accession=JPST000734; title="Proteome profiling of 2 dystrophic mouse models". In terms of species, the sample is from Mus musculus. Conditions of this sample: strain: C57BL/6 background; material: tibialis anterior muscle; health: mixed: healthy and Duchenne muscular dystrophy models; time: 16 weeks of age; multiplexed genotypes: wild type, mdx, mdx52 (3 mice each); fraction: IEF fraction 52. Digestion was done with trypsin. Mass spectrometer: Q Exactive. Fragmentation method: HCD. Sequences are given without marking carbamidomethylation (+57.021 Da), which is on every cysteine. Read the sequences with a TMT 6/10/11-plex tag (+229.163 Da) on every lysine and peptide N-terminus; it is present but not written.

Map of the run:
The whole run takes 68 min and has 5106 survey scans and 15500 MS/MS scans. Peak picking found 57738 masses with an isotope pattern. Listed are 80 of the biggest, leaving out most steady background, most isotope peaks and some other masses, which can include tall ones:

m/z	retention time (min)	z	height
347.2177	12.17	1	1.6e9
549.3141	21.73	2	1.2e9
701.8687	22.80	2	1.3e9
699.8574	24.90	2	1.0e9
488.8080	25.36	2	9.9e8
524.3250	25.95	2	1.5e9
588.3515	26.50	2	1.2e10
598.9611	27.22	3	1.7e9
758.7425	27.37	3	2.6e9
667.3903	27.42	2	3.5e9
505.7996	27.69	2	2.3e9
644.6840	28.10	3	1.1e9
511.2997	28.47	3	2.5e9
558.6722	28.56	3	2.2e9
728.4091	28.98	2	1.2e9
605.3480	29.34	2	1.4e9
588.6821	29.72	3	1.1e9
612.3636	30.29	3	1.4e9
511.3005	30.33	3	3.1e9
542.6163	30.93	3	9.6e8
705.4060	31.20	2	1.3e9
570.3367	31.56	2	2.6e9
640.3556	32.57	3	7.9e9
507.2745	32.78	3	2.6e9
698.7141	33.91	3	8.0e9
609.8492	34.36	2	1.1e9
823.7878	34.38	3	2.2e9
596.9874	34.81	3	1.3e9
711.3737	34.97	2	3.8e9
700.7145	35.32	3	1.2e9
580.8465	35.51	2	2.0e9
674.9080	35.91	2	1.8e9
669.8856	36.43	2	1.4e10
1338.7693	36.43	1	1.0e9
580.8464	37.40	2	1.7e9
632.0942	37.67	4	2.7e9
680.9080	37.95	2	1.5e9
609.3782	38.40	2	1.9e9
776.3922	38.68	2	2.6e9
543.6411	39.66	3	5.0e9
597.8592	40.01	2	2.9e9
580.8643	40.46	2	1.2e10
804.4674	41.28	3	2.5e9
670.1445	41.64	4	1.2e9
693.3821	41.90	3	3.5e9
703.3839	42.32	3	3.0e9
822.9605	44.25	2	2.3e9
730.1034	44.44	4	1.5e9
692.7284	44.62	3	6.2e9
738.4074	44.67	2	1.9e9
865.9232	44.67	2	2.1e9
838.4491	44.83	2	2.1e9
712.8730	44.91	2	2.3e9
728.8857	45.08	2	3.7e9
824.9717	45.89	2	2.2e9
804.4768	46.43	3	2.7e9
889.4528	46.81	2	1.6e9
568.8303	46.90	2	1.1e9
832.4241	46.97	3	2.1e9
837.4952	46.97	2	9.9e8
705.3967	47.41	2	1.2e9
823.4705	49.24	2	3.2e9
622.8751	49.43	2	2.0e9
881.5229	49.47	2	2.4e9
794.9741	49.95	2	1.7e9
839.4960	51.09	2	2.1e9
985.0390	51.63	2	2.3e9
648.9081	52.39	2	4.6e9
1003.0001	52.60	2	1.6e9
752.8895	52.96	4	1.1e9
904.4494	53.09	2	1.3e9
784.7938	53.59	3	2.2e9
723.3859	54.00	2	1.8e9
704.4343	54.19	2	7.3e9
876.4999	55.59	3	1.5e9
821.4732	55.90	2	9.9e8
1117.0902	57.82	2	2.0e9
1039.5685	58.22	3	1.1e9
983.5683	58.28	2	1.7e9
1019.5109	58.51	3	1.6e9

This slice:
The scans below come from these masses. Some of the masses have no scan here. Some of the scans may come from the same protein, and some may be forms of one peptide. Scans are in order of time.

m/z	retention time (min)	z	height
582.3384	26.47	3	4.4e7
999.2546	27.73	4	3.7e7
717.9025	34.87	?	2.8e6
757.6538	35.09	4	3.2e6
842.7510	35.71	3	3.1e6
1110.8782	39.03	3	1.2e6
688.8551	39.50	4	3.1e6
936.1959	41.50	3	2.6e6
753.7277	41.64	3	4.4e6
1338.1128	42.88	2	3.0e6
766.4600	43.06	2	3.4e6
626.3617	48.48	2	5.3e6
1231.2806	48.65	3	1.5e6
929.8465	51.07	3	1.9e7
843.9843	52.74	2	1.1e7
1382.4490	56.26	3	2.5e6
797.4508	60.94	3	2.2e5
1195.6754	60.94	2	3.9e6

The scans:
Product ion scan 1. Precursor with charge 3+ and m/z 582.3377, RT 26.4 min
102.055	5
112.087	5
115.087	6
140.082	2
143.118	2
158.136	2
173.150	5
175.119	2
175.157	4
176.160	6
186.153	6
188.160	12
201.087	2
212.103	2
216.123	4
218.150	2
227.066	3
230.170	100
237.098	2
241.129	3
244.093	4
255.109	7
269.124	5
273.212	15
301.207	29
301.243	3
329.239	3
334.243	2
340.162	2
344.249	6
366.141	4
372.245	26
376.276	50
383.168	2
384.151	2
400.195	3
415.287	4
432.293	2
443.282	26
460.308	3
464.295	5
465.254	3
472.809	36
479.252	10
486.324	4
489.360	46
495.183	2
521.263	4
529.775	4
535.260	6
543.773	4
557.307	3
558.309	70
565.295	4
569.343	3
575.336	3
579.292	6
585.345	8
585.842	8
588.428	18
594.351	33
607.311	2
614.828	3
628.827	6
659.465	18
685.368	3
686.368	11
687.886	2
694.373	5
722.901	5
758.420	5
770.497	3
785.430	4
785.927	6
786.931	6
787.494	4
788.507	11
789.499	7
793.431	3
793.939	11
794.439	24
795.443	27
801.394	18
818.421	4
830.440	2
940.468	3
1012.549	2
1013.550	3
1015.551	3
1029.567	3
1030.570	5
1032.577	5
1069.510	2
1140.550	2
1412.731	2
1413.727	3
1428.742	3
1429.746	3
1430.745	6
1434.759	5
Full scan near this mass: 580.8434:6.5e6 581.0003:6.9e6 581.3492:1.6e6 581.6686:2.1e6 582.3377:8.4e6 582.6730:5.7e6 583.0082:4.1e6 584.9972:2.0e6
Identified fragments: 102.055 = E immonium, 112.087 = R-NH3 immonium, 201.087 = EA internal, 230.170 = whole tag, 244.093 = DQ internal, 273.212 = a1, 301.207 = b1, 344.249 = a2, 372.245 = b2, 376.276 = y1, 400.195 = QDR internal, 415.287 = a3, 443.282 = b3, 464.295 = y6-NH3++, 472.809 = y6++, 479.252 = b7++, 489.360 = y2, 535.260 = b8-NH3++, 543.773 = b8++, 558.309 = b4, 579.292 = b9++, 585.345 = y8-H2O++, 585.842 = y8-NH3++, 588.428 = y3, 594.351 = y8++, 628.827 = b10++, 659.465 = y4, 685.368 = b11++, 686.368 = b5, 722.901 = y11++, 770.497 = y5-H2O, 788.507 = y5, 801.394 = b6, 940.468 = b7-NH3, 1069.510 = b8-NH3, 1140.550 = b9-NH3
Assignment: AAADQDREAVLK
ID confidence: 0.99

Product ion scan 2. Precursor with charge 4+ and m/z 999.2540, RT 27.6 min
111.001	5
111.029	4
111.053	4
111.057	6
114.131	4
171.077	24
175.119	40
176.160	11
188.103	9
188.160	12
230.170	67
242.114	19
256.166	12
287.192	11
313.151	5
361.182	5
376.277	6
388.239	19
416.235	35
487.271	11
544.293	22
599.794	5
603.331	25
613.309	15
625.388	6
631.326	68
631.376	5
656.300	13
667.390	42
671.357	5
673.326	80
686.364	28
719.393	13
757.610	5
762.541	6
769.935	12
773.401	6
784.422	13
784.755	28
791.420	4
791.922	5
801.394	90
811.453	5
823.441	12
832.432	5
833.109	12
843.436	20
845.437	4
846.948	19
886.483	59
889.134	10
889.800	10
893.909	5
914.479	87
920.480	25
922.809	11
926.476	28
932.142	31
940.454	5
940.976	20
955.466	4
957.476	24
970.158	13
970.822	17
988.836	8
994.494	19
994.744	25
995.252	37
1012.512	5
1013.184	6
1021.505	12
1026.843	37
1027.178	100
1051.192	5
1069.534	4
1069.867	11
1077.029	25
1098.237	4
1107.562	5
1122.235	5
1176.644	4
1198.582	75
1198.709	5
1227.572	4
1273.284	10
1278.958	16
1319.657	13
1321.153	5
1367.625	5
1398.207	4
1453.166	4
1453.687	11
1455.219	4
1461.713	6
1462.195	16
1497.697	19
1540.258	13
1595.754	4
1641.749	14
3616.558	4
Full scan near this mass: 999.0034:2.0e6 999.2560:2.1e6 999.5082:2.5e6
Identified fragments: 171.077 = P(+15.99)G internal, 175.119 = y1, 230.170 = whole tag, 242.114 = P(+15.99)GA internal, 287.192 = b1, 313.151 = P(+15.99)GAA internal, 361.182 = y3, 388.239 = a2, 416.235 = b2, 487.271 = b3, 544.293 = b4, 599.794 = y13++, 603.331 = a5, 613.309 = b5-H2O, 631.326 = b5, 656.300 = y7-NH3, 673.326 = y7, 773.401 = a7, 801.394 = b7, 833.109 = b20+++, 843.436 = y9, 886.483 = a8, 889.800 = b22+++, 914.479 = b8, 940.454 = y10-NH3, 957.476 = y10, 994.744 = precursor-H2O++++, 1013.184 = b26+++, 1051.192 = b27+++, 1077.029 = y21-H2O++, 1198.582 = y13, 1227.572 = y24-H2O++, 1367.625 = y15-NH3, 1497.697 = y16, 1641.749 = y18
Assignment: GEAGSP(+15.99)GIPGPKGEDGKDGSP(+15.99)GEP(+15.99)GANGLP(+15.99)GAAGER
ID confidence: 0.60
Other possibilities: GEAGSP(+15.99)GIP(+15.99)GPKGEDGKDGSPGEP(+15.99)GANGLP(+15.99)GAAGER (0.15); other (0.25)

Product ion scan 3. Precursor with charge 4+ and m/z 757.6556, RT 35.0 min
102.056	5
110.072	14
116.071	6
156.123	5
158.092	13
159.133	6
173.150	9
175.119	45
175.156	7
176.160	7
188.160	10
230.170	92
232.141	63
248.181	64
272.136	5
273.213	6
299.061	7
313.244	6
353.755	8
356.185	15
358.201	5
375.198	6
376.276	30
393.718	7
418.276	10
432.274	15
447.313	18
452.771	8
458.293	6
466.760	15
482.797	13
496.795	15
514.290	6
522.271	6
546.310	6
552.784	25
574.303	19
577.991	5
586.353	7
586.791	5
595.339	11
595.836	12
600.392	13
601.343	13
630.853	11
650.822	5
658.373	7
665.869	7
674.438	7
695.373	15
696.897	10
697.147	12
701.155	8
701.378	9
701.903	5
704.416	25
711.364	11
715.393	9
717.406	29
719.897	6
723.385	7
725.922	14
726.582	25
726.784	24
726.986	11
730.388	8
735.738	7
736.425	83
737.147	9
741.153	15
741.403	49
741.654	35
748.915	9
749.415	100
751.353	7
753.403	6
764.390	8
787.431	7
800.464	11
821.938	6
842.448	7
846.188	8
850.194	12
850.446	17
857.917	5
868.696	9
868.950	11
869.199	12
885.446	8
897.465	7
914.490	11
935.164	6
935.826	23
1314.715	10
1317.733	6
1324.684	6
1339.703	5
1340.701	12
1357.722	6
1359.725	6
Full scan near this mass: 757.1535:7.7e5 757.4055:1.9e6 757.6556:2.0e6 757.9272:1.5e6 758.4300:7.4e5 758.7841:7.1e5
Identified fragments: 102.056 = E immonium, 158.092 = y1-NH3, 175.119 = y1, 230.170 = whole tag, 272.136 = y2-NH3, 432.274 = b3++, 496.795 = b4++, 601.343 = y5, 665.869 = y9++, 730.388 = y6, 741.153 = precursor-CH4SO++++, 741.403 = precursor-CH4SO++++ isotope, 741.654 = precursor-CH4SO++++ 2nd isotope, 842.448 = y12-H2O++
Assignment: KFEEM(+15.99)NAELEENKELAQNR with an M+2 precursor
ID confidence: 0.85
Other possibilities: other (0.15)

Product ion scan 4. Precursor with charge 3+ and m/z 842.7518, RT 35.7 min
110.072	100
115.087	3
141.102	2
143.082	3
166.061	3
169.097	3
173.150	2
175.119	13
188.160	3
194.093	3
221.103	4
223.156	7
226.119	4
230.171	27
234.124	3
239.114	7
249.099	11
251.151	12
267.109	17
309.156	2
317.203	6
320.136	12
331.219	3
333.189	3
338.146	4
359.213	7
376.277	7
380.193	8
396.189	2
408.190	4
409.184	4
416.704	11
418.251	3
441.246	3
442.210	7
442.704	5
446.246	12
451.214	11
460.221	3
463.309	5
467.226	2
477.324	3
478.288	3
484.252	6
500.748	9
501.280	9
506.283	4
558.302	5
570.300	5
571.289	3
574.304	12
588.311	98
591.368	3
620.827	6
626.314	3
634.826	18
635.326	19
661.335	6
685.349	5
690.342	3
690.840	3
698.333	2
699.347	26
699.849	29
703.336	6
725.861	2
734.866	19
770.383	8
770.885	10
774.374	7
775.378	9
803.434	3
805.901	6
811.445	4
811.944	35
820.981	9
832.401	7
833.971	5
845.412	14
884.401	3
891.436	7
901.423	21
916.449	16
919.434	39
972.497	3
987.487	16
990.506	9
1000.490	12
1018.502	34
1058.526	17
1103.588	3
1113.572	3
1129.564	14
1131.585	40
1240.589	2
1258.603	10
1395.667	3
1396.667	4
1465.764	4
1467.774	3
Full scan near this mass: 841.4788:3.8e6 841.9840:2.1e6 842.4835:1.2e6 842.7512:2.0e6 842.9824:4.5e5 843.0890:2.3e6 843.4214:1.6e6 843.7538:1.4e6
Identified fragments: 110.072 = H immonium, 115.087 = AA-CO internal, 141.102 = PA-CO internal, 143.082 = AA internal, 169.097 = PA internal, 175.119 = y1, 223.156 = LH-CO internal, 226.119 = PAG internal, 230.171 = whole tag, 239.114 = HE-CO internal, 249.099 = HE-H2O internal, 251.151 = LH internal, 267.109 = HE internal, 317.203 = b1, 320.136 = HEA-H2O internal, 333.189 = y3, 338.146 = HEA internal, 380.193 = LHE internal, 409.184 = HEAA internal, 418.251 = a2, 446.246 = b2, 484.252 = y5-NH3, 501.280 = y5, 570.300 = y6-H2O, 571.289 = y6-NH3, 574.304 = b3, 588.311 = y6, 626.314 = b10-NH3++, 634.826 = b10++, 635.326 = b10++ isotope, 661.335 = b4, 690.342 = b11-H2O++, 690.840 = b11-NH3++, 698.333 = y15++, 699.347 = b11++, 699.849 = b11++ isotope, 703.336 = y7, 725.861 = b12-H2O++, 734.866 = b12++, 770.383 = b13++, 770.885 = b13++ isotope, 774.374 = y8, 775.378 = b5, 805.901 = b14++, 832.401 = b6, 845.412 = y9, 891.436 = a7, 901.423 = b7-H2O, 916.449 = y10, 919.434 = b7, 987.487 = y11, 990.506 = a8, 1000.490 = b8-H2O, 1018.502 = b8, 1058.526 = y12, 1103.588 = a9, 1113.572 = b9-H2O, 1129.564 = y13, 1131.585 = b9, 1240.589 = y14-H2O, 1258.603 = y14, 1395.667 = y15, 1396.667 = y15 isotope
Assignment: SEQSNGSVLHEAAAAAADSPAGTR
ID confidence: 0.99

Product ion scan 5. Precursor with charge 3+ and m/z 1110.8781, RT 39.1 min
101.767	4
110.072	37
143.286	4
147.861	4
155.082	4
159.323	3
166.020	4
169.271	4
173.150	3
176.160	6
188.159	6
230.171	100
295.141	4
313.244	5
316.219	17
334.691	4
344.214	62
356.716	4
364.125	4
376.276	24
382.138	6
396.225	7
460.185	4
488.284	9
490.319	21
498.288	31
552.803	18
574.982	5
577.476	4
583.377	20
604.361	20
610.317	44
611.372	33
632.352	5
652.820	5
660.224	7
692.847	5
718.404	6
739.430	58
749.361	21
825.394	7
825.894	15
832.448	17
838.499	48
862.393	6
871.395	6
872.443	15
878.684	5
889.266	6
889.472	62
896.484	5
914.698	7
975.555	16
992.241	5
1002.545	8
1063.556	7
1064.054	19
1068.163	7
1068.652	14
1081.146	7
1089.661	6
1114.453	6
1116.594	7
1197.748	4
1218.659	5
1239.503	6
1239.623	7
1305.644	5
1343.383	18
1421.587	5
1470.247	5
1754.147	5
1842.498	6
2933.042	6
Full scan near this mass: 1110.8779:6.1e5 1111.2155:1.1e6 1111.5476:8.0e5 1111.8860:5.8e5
Identified fragments: 110.072 = H immonium, 155.082 = PG internal, 230.171 = whole tag, 316.219 = a1, 344.214 = b1, 364.125 = HED-H2O internal, 376.276 = y1, 382.138 = HED internal, 396.225 = PGIQ internal, 488.284 = b7++, 490.319 = y2, 498.288 = b3, 552.803 = b8++, 583.377 = a4, 604.361 = y3, 610.317 = b9++, 611.372 = b4, 632.352 = PGIQVH internal, 718.404 = y4, 739.430 = b5, 749.361 = b11++, 832.448 = y5, 838.499 = b6, 871.395 = b13-NH3++, 872.443 = y6-NH3, 889.472 = y6, 975.555 = b7, 1002.545 = y7, 1116.594 = y8
Assignment: NPGIQVHEDYDCTLNQTNIGNNNNK
ID confidence: 0.99

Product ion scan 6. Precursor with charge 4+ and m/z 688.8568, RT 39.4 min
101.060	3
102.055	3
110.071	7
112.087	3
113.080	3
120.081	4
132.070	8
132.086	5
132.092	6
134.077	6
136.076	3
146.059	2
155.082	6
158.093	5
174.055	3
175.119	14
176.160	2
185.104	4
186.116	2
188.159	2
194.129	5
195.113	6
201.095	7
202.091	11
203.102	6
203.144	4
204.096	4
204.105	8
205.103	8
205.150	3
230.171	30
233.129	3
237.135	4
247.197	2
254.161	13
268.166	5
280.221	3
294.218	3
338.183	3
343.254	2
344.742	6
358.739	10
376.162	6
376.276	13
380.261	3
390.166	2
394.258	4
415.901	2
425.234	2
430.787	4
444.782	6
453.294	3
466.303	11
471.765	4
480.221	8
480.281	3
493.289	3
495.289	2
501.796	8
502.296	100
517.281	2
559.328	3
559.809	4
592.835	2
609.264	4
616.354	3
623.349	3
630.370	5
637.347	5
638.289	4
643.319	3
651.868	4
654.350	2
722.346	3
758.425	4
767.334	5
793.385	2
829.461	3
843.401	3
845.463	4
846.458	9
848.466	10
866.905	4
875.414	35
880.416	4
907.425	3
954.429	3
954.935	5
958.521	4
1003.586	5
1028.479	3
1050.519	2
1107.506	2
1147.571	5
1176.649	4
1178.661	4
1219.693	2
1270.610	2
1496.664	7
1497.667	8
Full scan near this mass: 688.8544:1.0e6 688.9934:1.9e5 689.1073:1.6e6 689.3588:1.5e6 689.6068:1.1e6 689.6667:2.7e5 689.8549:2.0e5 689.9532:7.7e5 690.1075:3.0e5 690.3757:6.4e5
Identified fragments: 102.055 = E immonium, 112.087 = R-NH3 immonium, 136.076 = Y immonium, 158.093 = y1-NH3, 175.119 = y1, 230.171 = whole tag, 294.218 = b1++, 358.739 = b2++, 376.162 = y2-NH3, 390.166 = PYE internal, 394.258 = b3++, 444.782 = b4++, 480.221 = y3, 493.289 = b5-H2O++, 502.296 = b5++, 609.264 = y4, 643.319 = PRPYE internal, 722.346 = y5, 793.385 = y6, 866.905 = y14-NH3++, 875.414 = y14++, 907.425 = y7, 1003.586 = b5, 1107.506 = y9, 1496.664 = y12, 1497.667 = y12 isotope
Assignment: KEATDPRPYEAENAIESW(+31.99)R
ID confidence: 0.90

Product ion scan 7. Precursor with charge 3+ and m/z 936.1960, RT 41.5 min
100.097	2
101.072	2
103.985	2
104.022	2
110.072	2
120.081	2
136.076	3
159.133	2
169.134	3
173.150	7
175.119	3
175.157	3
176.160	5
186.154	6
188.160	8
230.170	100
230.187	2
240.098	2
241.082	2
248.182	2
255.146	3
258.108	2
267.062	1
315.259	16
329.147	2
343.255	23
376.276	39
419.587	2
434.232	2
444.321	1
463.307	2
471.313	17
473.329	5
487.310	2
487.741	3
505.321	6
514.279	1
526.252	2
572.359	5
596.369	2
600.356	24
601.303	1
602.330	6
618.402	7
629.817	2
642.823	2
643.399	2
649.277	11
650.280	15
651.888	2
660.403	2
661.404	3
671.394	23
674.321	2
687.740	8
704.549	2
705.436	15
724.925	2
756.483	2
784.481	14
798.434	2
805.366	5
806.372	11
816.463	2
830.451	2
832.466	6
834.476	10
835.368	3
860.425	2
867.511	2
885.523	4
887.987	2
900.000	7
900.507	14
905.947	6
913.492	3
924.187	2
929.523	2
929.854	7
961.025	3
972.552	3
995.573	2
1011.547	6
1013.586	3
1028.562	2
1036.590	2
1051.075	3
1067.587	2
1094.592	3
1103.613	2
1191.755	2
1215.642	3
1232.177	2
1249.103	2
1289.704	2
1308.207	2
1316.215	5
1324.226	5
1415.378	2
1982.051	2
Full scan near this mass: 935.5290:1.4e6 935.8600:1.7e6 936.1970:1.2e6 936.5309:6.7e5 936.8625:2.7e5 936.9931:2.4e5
Identified fragments: 101.072 = Q immonium, 230.170 = whole tag, 240.098 = QE-H2O internal, 258.108 = QE internal, 315.259 = a1, 329.147 = QEA internal, 343.255 = b1, 376.276 = y1, 471.313 = b2, 487.310 = y2-H2O, 505.321 = y2, 572.359 = a3, 596.369 = y6++, 600.356 = b3, 618.402 = y3, 643.399 = a4, 651.888 = y7-NH3++, 660.403 = y7++, 671.394 = b4, 705.436 = y4, 724.925 = y8++, 756.483 = a5, 784.481 = b5, 816.463 = y5-H2O, 832.466 = y10++, 834.476 = y5, 867.511 = b6-H2O, 885.523 = b6, 887.987 = y11-NH3++, 929.523 = precursor-H2O+++, 929.854 = precursor-NH3+++, 995.573 = b7-H2O, 1013.586 = b7, 1067.587 = y14++, 1094.592 = y15-NH3++
Assignment: IQEALTQQSQEQKESLEK with an M+2 precursor
ID confidence: 0.85
Other possibilities: IQEALTQQ(+0.98)SQEQKESLEK with an M+1 precursor (0.15)

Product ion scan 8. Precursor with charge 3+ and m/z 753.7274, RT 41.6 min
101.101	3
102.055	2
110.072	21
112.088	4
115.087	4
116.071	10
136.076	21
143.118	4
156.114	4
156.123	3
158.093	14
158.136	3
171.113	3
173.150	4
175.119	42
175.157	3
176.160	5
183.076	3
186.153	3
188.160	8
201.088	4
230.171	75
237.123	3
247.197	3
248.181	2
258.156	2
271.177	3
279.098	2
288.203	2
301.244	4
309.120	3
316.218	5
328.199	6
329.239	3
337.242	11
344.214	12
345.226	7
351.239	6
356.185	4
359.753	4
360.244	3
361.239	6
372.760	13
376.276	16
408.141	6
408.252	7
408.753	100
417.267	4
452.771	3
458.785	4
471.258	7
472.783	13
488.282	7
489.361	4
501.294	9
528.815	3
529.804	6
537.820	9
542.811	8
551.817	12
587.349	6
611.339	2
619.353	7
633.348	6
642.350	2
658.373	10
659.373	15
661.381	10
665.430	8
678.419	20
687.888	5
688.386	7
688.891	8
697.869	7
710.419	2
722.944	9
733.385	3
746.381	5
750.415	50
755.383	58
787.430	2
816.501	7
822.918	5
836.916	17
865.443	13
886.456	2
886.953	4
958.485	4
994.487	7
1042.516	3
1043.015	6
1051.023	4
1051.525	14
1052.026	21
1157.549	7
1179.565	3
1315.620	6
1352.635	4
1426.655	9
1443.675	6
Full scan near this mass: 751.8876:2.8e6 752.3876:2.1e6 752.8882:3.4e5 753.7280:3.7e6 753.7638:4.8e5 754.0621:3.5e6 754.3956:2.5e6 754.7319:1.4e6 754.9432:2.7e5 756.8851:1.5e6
Identified fragments: 102.055 = E immonium, 112.088 = R-NH3 immonium, 136.076 = Y immonium, 143.118 = GL-CO internal, 158.093 = y1-NH3, 171.113 = GL internal, 175.119 = y1, 183.076 = E(+14.02)G-H2O internal, 201.088 = E(+14.02)G internal, 230.171 = whole tag, 271.177 = y2-NH3, 279.098 = DY internal, 288.203 = y2, 316.218 = a1, 328.199 = y3-NH3, 344.214 = b1, 345.226 = y3, 351.239 = b2++, 408.141 = YED internal, 408.753 = b3++, 471.258 = y4-NH3, 472.783 = b4++, 488.282 = y4, 501.294 = b5++, 542.811 = b6-H2O++, 551.817 = b6++, 587.349 = y5, 633.348 = b7++, 658.373 = KDQG internal, 697.869 = b8++, 733.385 = y6-NH3, 746.381 = b9-H2O++, 750.415 = y6, 755.383 = b9++, 816.501 = b3, 836.916 = b10++, 865.443 = y7, 886.456 = b11++, 886.953 = b11++ isotope, 958.485 = y14++, 994.487 = y8, 1157.549 = y9, 1315.620 = y11, 1426.655 = y12-NH3, 1443.675 = y12
Assignment: NKDQGTYEDYVE(+14.02)GLR
ID confidence: 0.90

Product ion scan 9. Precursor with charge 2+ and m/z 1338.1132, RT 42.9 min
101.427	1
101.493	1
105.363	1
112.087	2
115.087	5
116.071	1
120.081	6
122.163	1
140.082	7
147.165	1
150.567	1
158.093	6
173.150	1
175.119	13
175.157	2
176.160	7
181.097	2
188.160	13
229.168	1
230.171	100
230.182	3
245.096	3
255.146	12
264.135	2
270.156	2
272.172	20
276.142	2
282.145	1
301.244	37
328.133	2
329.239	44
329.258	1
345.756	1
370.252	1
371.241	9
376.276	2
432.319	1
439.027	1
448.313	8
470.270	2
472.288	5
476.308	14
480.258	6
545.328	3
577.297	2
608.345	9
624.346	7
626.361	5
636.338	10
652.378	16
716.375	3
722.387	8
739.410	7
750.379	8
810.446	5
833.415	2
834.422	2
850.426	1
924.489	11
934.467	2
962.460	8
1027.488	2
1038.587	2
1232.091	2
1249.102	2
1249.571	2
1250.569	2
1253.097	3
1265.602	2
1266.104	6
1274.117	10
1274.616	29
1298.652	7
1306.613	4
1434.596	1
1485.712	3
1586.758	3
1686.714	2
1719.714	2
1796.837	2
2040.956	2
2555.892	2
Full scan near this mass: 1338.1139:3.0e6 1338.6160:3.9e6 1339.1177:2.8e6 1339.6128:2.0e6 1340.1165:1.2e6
Identified fragments: 112.087 = R-NH3 immonium, 120.081 = F immonium, 158.093 = y1-NH3, 175.119 = y1, 230.171 = whole tag, 255.146 = y2-NH3, 272.172 = y2, 301.244 = a1, 329.239 = b1, 371.241 = y3, 448.313 = a2, 472.288 = y4, 476.308 = b2, 608.345 = a3, 636.338 = b3, 652.378 = y6-CH4SO, 716.375 = y6, 722.387 = a4, 739.410 = y7-CH4SO, 750.379 = b4, 810.446 = y8-CH4SO, 833.415 = b5-CH4SO, 834.422 = b5-CH4SO isotope, 924.489 = y9-CH4SO, 962.460 = b6-CH4SO, 1249.571 = b9-CH4SO, 1250.569 = b9-CH4SO isotope, 1298.652 = y12-CH4SO
Assignment: VFCNM(+15.99)ETGETCINASPM(+15.99)TVPR
ID confidence: 0.90

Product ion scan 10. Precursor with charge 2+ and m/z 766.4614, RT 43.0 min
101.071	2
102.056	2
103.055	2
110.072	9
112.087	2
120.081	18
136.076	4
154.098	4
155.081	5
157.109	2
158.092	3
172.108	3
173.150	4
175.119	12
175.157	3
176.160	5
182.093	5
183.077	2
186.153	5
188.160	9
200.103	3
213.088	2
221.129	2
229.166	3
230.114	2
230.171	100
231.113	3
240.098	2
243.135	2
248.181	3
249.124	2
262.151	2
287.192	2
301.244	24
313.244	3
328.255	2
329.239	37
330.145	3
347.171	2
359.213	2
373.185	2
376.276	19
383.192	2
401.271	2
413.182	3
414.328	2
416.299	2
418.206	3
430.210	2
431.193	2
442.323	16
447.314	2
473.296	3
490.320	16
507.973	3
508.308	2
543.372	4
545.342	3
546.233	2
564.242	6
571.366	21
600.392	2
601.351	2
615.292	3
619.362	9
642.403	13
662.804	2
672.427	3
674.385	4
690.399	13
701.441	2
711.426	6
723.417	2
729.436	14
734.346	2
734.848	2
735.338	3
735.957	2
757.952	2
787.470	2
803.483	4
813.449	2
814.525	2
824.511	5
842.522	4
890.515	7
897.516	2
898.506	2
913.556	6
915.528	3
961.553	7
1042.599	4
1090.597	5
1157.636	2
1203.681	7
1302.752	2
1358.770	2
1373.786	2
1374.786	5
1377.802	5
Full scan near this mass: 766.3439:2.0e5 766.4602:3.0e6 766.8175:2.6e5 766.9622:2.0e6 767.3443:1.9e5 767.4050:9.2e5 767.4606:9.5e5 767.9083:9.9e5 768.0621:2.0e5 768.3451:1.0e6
Identified fragments: 102.056 = E immonium, 230.171 = whole tag, 243.135 = LE internal, 301.244 = a1, 329.239 = b1, 376.276 = y1, 414.328 = a2, 442.323 = b2, 473.296 = y2-NH3, 490.320 = y2, 543.372 = a3, 571.366 = b3, 601.351 = y3-H2O, 619.362 = y3, 642.403 = b4, 690.399 = y4, 701.441 = a5, 711.426 = b5-H2O, 729.436 = b5, 757.952 = precursor-NH3++, 803.483 = y5, 814.525 = a6, 824.511 = b6-H2O, 842.522 = b6, 890.515 = y6, 913.556 = b7, 961.553 = y7, 1042.599 = b8, 1090.597 = y8, 1203.681 = y9
Assignment: VLEASIAENK
ID confidence: 0.99

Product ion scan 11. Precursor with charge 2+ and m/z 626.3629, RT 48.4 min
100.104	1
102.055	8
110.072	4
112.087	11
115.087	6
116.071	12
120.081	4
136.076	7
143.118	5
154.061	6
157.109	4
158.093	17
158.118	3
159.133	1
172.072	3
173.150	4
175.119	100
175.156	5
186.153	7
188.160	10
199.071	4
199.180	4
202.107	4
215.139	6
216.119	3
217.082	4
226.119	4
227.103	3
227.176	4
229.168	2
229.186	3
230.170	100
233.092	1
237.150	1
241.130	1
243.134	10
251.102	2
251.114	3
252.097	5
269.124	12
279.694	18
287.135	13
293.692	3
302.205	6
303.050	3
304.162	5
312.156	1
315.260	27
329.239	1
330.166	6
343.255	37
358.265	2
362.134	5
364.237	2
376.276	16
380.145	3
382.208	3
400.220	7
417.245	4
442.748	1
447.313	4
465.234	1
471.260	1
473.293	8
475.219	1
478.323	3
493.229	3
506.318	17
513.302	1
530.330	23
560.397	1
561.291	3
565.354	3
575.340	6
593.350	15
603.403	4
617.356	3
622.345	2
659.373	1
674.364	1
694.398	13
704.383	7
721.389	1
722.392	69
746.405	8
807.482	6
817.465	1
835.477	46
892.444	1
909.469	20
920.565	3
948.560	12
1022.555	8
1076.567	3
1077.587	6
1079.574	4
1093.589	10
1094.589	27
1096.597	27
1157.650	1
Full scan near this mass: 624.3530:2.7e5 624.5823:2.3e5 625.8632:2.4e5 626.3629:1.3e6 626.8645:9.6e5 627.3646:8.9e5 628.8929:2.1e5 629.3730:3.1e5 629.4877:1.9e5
Identified fragments: 102.055 = E immonium, 112.087 = R-NH3 immonium, 136.076 = Y immonium, 157.109 = y1-H2O, 158.093 = y1-NH3, 175.119 = y1, 199.071 = SE-H2O internal, 199.180 = LL-CO internal, 215.139 = EL-CO internal, 217.082 = SE internal, 227.176 = LL internal, 230.170 = whole tag, 233.092 = YS-H2O internal, 243.134 = EL internal, 251.102 = YS internal, 287.135 = y2-NH3, 304.162 = y2, 312.156 = SEL-H2O internal, 315.260 = a1, 330.166 = SEL internal, 343.255 = b1, 362.134 = YSE-H2O internal, 380.145 = YSE internal, 400.220 = y3-NH3, 417.245 = y3, 478.323 = a2, 493.229 = YSEL internal, 506.318 = b2, 513.302 = y4-NH3, 530.330 = y4, 565.354 = a3, 575.340 = b3-H2O, 593.350 = b3, 617.356 = precursor-H2O++, 659.373 = y5, 694.398 = a4, 704.383 = b4-H2O, 722.392 = b4, 746.405 = y6, 807.482 = a5, 817.465 = b5-H2O, 835.477 = b5, 892.444 = y7-NH3, 909.469 = y7, 920.565 = a6, 948.560 = b6
Assignment: LYSELLER
ID confidence: 0.99

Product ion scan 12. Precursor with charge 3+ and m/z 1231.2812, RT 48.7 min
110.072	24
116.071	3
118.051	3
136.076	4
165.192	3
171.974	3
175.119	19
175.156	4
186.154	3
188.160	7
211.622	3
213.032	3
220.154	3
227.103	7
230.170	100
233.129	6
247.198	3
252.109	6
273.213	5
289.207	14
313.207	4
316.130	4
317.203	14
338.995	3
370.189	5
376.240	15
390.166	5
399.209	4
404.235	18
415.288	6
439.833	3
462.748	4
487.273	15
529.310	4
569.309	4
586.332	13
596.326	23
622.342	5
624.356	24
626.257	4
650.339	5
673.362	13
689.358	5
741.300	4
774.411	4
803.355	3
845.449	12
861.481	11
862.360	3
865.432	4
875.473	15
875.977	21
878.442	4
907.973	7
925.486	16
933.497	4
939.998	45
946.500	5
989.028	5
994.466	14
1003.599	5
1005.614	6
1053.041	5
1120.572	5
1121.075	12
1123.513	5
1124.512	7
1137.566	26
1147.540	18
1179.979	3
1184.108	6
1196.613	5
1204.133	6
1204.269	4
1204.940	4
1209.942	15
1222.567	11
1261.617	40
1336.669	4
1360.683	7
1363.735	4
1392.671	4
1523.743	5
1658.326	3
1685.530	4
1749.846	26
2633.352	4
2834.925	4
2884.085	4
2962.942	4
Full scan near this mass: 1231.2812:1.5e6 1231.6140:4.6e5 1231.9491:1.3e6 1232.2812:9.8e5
Identified fragments: 136.076 = Y immonium, 175.119 = y1, 230.170 = whole tag, 289.207 = a1, 317.203 = b1, 376.240 = a2, 390.166 = PEY internal, 404.235 = b2, 487.273 = b3-CH4SO, 529.310 = y5, 569.309 = y6-NH3, 586.332 = y6, 650.339 = b4-CH4SO, 673.362 = y7, 774.411 = y8, 845.449 = y9, 865.432 = b6-CH4SO, 946.500 = y10, 994.466 = b7-CH4SO, 1123.513 = b8-CH4SO, 1124.512 = b8-CH4SO isotope, 1147.540 = y11-NH3, 1209.942 = precursor-CH4SO+++, 1261.617 = y12, 1360.683 = y13, 1523.743 = y14, 1749.846 = y16
Assignment: SSM(+15.99)YSQEEVLGKEPEYVPW(+31.99)TATSGPSGIR
ID confidence: 0.40
Other possibilities: other (0.60)

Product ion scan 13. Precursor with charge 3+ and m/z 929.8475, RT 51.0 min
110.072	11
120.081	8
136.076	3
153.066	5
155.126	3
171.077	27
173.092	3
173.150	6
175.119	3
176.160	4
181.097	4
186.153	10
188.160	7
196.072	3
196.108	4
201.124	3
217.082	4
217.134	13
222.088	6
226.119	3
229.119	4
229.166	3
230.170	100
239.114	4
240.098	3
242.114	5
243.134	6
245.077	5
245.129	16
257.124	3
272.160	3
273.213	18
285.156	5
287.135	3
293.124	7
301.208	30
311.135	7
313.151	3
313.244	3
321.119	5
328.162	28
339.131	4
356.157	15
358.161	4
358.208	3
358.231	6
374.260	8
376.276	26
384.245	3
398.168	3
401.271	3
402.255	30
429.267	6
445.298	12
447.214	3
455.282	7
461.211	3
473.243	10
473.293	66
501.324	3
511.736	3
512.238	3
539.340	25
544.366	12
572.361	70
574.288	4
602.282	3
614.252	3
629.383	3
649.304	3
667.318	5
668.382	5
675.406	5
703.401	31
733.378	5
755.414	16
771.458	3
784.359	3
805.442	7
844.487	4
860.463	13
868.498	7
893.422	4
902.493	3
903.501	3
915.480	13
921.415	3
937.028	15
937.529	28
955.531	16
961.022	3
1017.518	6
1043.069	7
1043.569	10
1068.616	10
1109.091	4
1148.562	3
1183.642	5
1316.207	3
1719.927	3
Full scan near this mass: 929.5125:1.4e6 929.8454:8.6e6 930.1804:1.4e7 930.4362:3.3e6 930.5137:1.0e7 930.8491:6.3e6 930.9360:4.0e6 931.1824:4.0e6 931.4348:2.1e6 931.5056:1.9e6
Identified fragments: 120.081 = F immonium, 136.076 = Y immonium, 173.092 = TA internal, 201.124 = IS internal, 217.082 = SE internal, 229.119 = DI internal, 230.170 = whole tag, 272.160 = TAV internal, 273.213 = a1, 301.208 = b1, 374.260 = a2, 376.276 = y1, 384.245 = b2-H2O, 398.168 = PDGQ internal, 402.255 = b2, 445.298 = a3, 455.282 = b3-H2O, 473.293 = b3, 539.340 = y2, 544.366 = a4, 572.361 = b4, 668.382 = y3, 675.406 = a5, 703.401 = b5, 755.414 = y4, 844.487 = y10++, 860.463 = b12++, 868.498 = y5, 902.493 = PDGQFK internal, 903.501 = PDGQFK internal isotope, 915.480 = b7, 937.028 = y12++, 937.529 = y6-H2O, 955.531 = y6, 1043.069 = y14++, 1043.569 = y14++ isotope, 1068.616 = y7, 1183.642 = y8, 1719.927 = b12
Assignment: ATAVMPDGQFKDISLSEYK
ID confidence: 0.99

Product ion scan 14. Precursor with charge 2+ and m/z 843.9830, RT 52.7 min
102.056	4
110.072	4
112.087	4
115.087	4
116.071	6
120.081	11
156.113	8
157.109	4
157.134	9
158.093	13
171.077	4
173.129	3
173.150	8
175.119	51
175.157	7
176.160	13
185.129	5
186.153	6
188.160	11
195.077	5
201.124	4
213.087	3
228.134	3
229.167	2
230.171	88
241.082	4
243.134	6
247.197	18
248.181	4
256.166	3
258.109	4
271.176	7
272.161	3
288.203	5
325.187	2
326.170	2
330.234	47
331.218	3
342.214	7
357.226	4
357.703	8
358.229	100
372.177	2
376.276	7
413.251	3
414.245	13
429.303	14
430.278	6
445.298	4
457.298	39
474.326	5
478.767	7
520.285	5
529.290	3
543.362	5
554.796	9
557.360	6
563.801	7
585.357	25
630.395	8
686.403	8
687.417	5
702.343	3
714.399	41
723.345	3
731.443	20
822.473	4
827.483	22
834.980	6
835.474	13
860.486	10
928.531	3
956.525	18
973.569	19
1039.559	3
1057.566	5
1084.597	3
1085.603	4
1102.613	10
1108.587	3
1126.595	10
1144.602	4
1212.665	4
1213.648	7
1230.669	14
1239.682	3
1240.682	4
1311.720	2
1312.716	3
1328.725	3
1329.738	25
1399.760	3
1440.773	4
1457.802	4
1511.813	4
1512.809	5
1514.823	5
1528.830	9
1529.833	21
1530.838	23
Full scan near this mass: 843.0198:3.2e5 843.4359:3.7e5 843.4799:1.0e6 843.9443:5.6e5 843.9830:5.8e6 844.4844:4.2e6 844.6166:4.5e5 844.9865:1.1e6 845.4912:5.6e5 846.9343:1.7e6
Identified fragments: 102.056 = E immonium, 112.087 = R-NH3 immonium, 157.109 = y1-H2O, 157.134 = LA-CO internal, 158.093 = y1-NH3, 173.129 = SL-CO internal, 175.119 = y1, 185.129 = LA internal, 201.124 = SL internal, 228.134 = VQ internal, 230.171 = whole tag, 243.134 = EL internal, 256.166 = LAA internal, 258.109 = QE internal, 271.176 = y2-NH3, 272.161 = SLA internal, 288.203 = y2, 330.234 = a1, 342.214 = y3-NH3, 358.229 = b1, 372.177 = ELE internal, 413.251 = y4-NH3, 429.303 = a2, 430.278 = y4, 457.298 = b2, 543.362 = y5, 557.360 = a3, 585.357 = b3, 630.395 = y6, 686.403 = a4, 714.399 = b4, 731.443 = y7, 827.483 = b5, 834.980 = precursor-H2O++, 835.474 = precursor-NH3++, 860.486 = y8, 928.531 = a6, 956.525 = b6, 973.569 = y9, 1039.559 = b7-H2O, 1057.566 = b7, 1084.597 = y10-H2O, 1085.603 = y10-H2O isotope, 1102.613 = y10, 1126.595 = b8-H2O, 1144.602 = b8, 1212.665 = y11-H2O, 1213.648 = y11-NH3, 1230.669 = y11, 1239.682 = b9-H2O, 1240.682 = b9-H2O isotope, 1312.716 = y12-NH3, 1328.725 = b10, 1329.738 = y12, 1399.760 = b11
Assignment: QVQELETSLAALR
ID confidence: 0.99

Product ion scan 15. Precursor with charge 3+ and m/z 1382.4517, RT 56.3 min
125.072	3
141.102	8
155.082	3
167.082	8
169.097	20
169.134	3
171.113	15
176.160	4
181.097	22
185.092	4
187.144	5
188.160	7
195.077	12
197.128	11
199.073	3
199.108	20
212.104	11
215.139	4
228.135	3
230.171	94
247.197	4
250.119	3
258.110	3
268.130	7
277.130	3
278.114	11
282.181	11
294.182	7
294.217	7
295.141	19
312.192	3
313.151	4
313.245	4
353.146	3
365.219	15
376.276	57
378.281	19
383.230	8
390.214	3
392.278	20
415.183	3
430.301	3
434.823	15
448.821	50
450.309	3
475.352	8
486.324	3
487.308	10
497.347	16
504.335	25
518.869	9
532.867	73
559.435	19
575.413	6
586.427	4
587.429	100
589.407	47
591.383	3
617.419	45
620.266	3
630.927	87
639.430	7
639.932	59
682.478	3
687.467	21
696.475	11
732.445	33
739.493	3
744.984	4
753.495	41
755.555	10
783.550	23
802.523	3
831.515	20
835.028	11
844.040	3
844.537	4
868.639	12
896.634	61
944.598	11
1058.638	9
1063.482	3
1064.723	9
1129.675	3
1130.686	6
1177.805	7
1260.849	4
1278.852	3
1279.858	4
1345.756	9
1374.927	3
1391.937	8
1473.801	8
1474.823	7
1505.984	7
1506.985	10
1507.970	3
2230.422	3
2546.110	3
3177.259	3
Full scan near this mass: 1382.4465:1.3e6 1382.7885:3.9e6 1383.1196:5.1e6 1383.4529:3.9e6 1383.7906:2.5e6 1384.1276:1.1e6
Identified fragments: 141.102 = PA-CO internal, 155.082 = GP internal, 167.082 = PS-H2O internal, 169.097 = PA internal, 169.134 = PV-CO internal, 171.113 = PT-CO internal, 181.097 = PT-H2O internal, 185.092 = PS internal, 187.144 = LT-CO internal, 197.128 = PV internal, 199.108 = PT internal, 212.104 = NP internal, 215.139 = LT internal, 228.135 = IN internal, 230.171 = whole tag, 258.110 = AEG internal, 282.181 = LPA internal, 294.182 = PTI-H2O internal, 294.217 = b1++, 295.141 = NPT-H2O internal, 312.192 = PTI internal, 313.151 = NPT internal, 376.276 = y1, 383.230 = PALT internal, 392.278 = b3++, 415.183 = PTSE internal, 448.821 = b4++, 486.324 = y2-H2O, 487.308 = y2-NH3, 497.347 = b5++, 504.335 = y2, 532.867 = b6++, 559.435 = a1, 587.429 = b1, 589.407 = b7++, 591.383 = PVLPAL internal, 617.419 = y3, 630.927 = b8-H2O++, 639.932 = b8++, 687.467 = b9-H2O++, 696.475 = b9++, 732.445 = y4, 744.984 = b10-NH3++, 753.495 = b10++, 755.555 = a3, 783.550 = b3, 831.515 = y5, 844.040 = b12-NH3++, 844.537 = b12-NH3++ isotope, 868.639 = a4, 896.634 = b4, 944.598 = y6, 1058.638 = y7, 1064.723 = b6, 1129.675 = y8, 1177.805 = b7, 1260.849 = b8-H2O, 1278.852 = b8, 1279.858 = b8 isotope, 1345.756 = y10, 1391.937 = b9, 1473.801 = y12, 1505.984 = b10, 1506.985 = b10 isotope
Assignment: KPVLPALTINPTIAEGPSPTSEGASEANLVDLQK
ID confidence: 0.99

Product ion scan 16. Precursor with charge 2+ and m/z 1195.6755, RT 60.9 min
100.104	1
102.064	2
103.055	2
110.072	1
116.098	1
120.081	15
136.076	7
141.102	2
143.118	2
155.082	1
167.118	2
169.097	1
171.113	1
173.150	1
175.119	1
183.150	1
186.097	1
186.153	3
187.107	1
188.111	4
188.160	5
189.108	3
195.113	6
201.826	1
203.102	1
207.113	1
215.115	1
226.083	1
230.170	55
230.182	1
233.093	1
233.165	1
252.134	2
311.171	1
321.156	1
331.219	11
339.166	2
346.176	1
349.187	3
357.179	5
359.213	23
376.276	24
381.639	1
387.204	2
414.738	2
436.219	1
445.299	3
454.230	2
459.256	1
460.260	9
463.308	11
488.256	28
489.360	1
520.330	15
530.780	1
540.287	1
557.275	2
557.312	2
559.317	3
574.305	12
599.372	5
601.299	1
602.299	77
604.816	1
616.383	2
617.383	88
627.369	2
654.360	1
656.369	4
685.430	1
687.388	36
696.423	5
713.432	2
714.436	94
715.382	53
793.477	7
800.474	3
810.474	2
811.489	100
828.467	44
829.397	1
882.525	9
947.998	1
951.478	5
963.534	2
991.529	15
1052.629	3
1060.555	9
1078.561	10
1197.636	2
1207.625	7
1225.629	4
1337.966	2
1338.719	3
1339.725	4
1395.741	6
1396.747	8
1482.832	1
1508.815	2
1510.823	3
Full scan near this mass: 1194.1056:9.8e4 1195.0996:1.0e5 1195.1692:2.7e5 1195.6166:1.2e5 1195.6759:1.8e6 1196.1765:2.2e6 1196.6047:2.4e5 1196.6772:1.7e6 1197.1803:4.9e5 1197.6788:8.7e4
Identified fragments: 120.081 = F immonium, 136.076 = Y immonium, 141.102 = AP-CO internal, 143.118 = LG-CO internal, 155.082 = PG internal, 167.118 = PP-CO internal, 169.097 = AP internal, 171.113 = LG internal, 195.113 = PP internal, 230.170 = whole tag, 252.134 = PPG internal, 331.219 = a1, 339.166 = PPGS internal, 349.187 = PPPG internal, 357.179 = ENI internal, 359.213 = b1, 376.276 = y1, 436.219 = PPPGS internal, 445.299 = y2-H2O, 460.260 = a2, 463.308 = y2, 488.256 = b2, 520.330 = y3, 574.305 = a3, 599.372 = y4-H2O, 602.299 = b3, 617.383 = y4, 687.388 = a4, 696.423 = y5-H2O, 714.436 = y5, 715.382 = b4, 793.477 = y6-H2O, 800.474 = a5, 811.489 = y6, 828.467 = b5, 882.525 = y7, 963.534 = a6, 991.529 = b6, 1052.629 = y9, 1060.555 = b7-H2O, 1078.561 = b7, 1197.636 = a8, 1207.625 = b8-H2O, 1225.629 = b8, 1338.719 = b9, 1339.725 = b9 isotope, 1395.741 = b10, 1396.747 = b10 isotope, 1508.815 = b11
Assignment: EENIIYSFLGLAPPPGSK
ID confidence: 0.99

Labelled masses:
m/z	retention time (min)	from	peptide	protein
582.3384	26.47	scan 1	AAADQDREAVLK	Coq8a
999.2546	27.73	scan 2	GEAGSP(+15.99)GIPGPKGEDGKDGSP(+15.99)GEP(+15.99)GANGLP(+15.99)GAAGER (uncertain)	Col3a1, if the peptide is right
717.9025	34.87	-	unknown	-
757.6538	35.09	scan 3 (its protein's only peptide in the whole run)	KFEEM(+15.99)NAELEENKELAQNR with an M+2 precursor	Rnf20 (rests on one peptide)
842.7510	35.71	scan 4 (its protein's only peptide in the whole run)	SEQSNGSVLHEAAAAAADSPAGTR	Jph1 (rests on one peptide)
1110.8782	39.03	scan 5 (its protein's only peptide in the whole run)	NPGIQVHEDYDCTLNQTNIGNNNNK	Parp3 (rests on one peptide)
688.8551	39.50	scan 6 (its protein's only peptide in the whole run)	KEATDPRPYEAENAIESW(+31.99)R	Capza2 (rests on one peptide)
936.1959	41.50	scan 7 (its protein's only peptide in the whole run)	IQEALTQQSQEQKESLEK with an M+2 precursor	Ccdc91 (rests on one peptide)
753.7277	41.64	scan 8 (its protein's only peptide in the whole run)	NKDQGTYEDYVE(+14.02)GLR	Myl6 (rests on one peptide)
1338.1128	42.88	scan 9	VFCNM(+15.99)ETGETCINASPM(+15.99)TVPR	Col3a1
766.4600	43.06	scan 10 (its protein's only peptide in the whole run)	VLEASIAENK	Usp25 (rests on one peptide)
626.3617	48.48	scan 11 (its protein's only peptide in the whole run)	LYSELLER	Mtrf1 (rests on one peptide)
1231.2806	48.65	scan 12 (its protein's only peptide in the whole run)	SSM(+15.99)YSQEEVLGKEPEYVPW(+31.99)TATSGPSGIR (only a guess)	Nup133, if the peptide is right (rests on one peptide)
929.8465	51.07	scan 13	ATAVMPDGQFKDISLSEYK	Prdx1
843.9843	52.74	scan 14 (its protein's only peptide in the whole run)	QVQELETSLAALR	Golga2 (rests on one peptide)
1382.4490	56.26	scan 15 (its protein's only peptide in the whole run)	KPVLPALTINPTIAEGPSPTSEGASEANLVDLQK	Map2k2 (rests on one peptide)
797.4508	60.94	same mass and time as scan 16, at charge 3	EENIIYSFLGLAPPPGSK	Sh3bgr
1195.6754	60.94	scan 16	EENIIYSFLGLAPPPGSK	Sh3bgr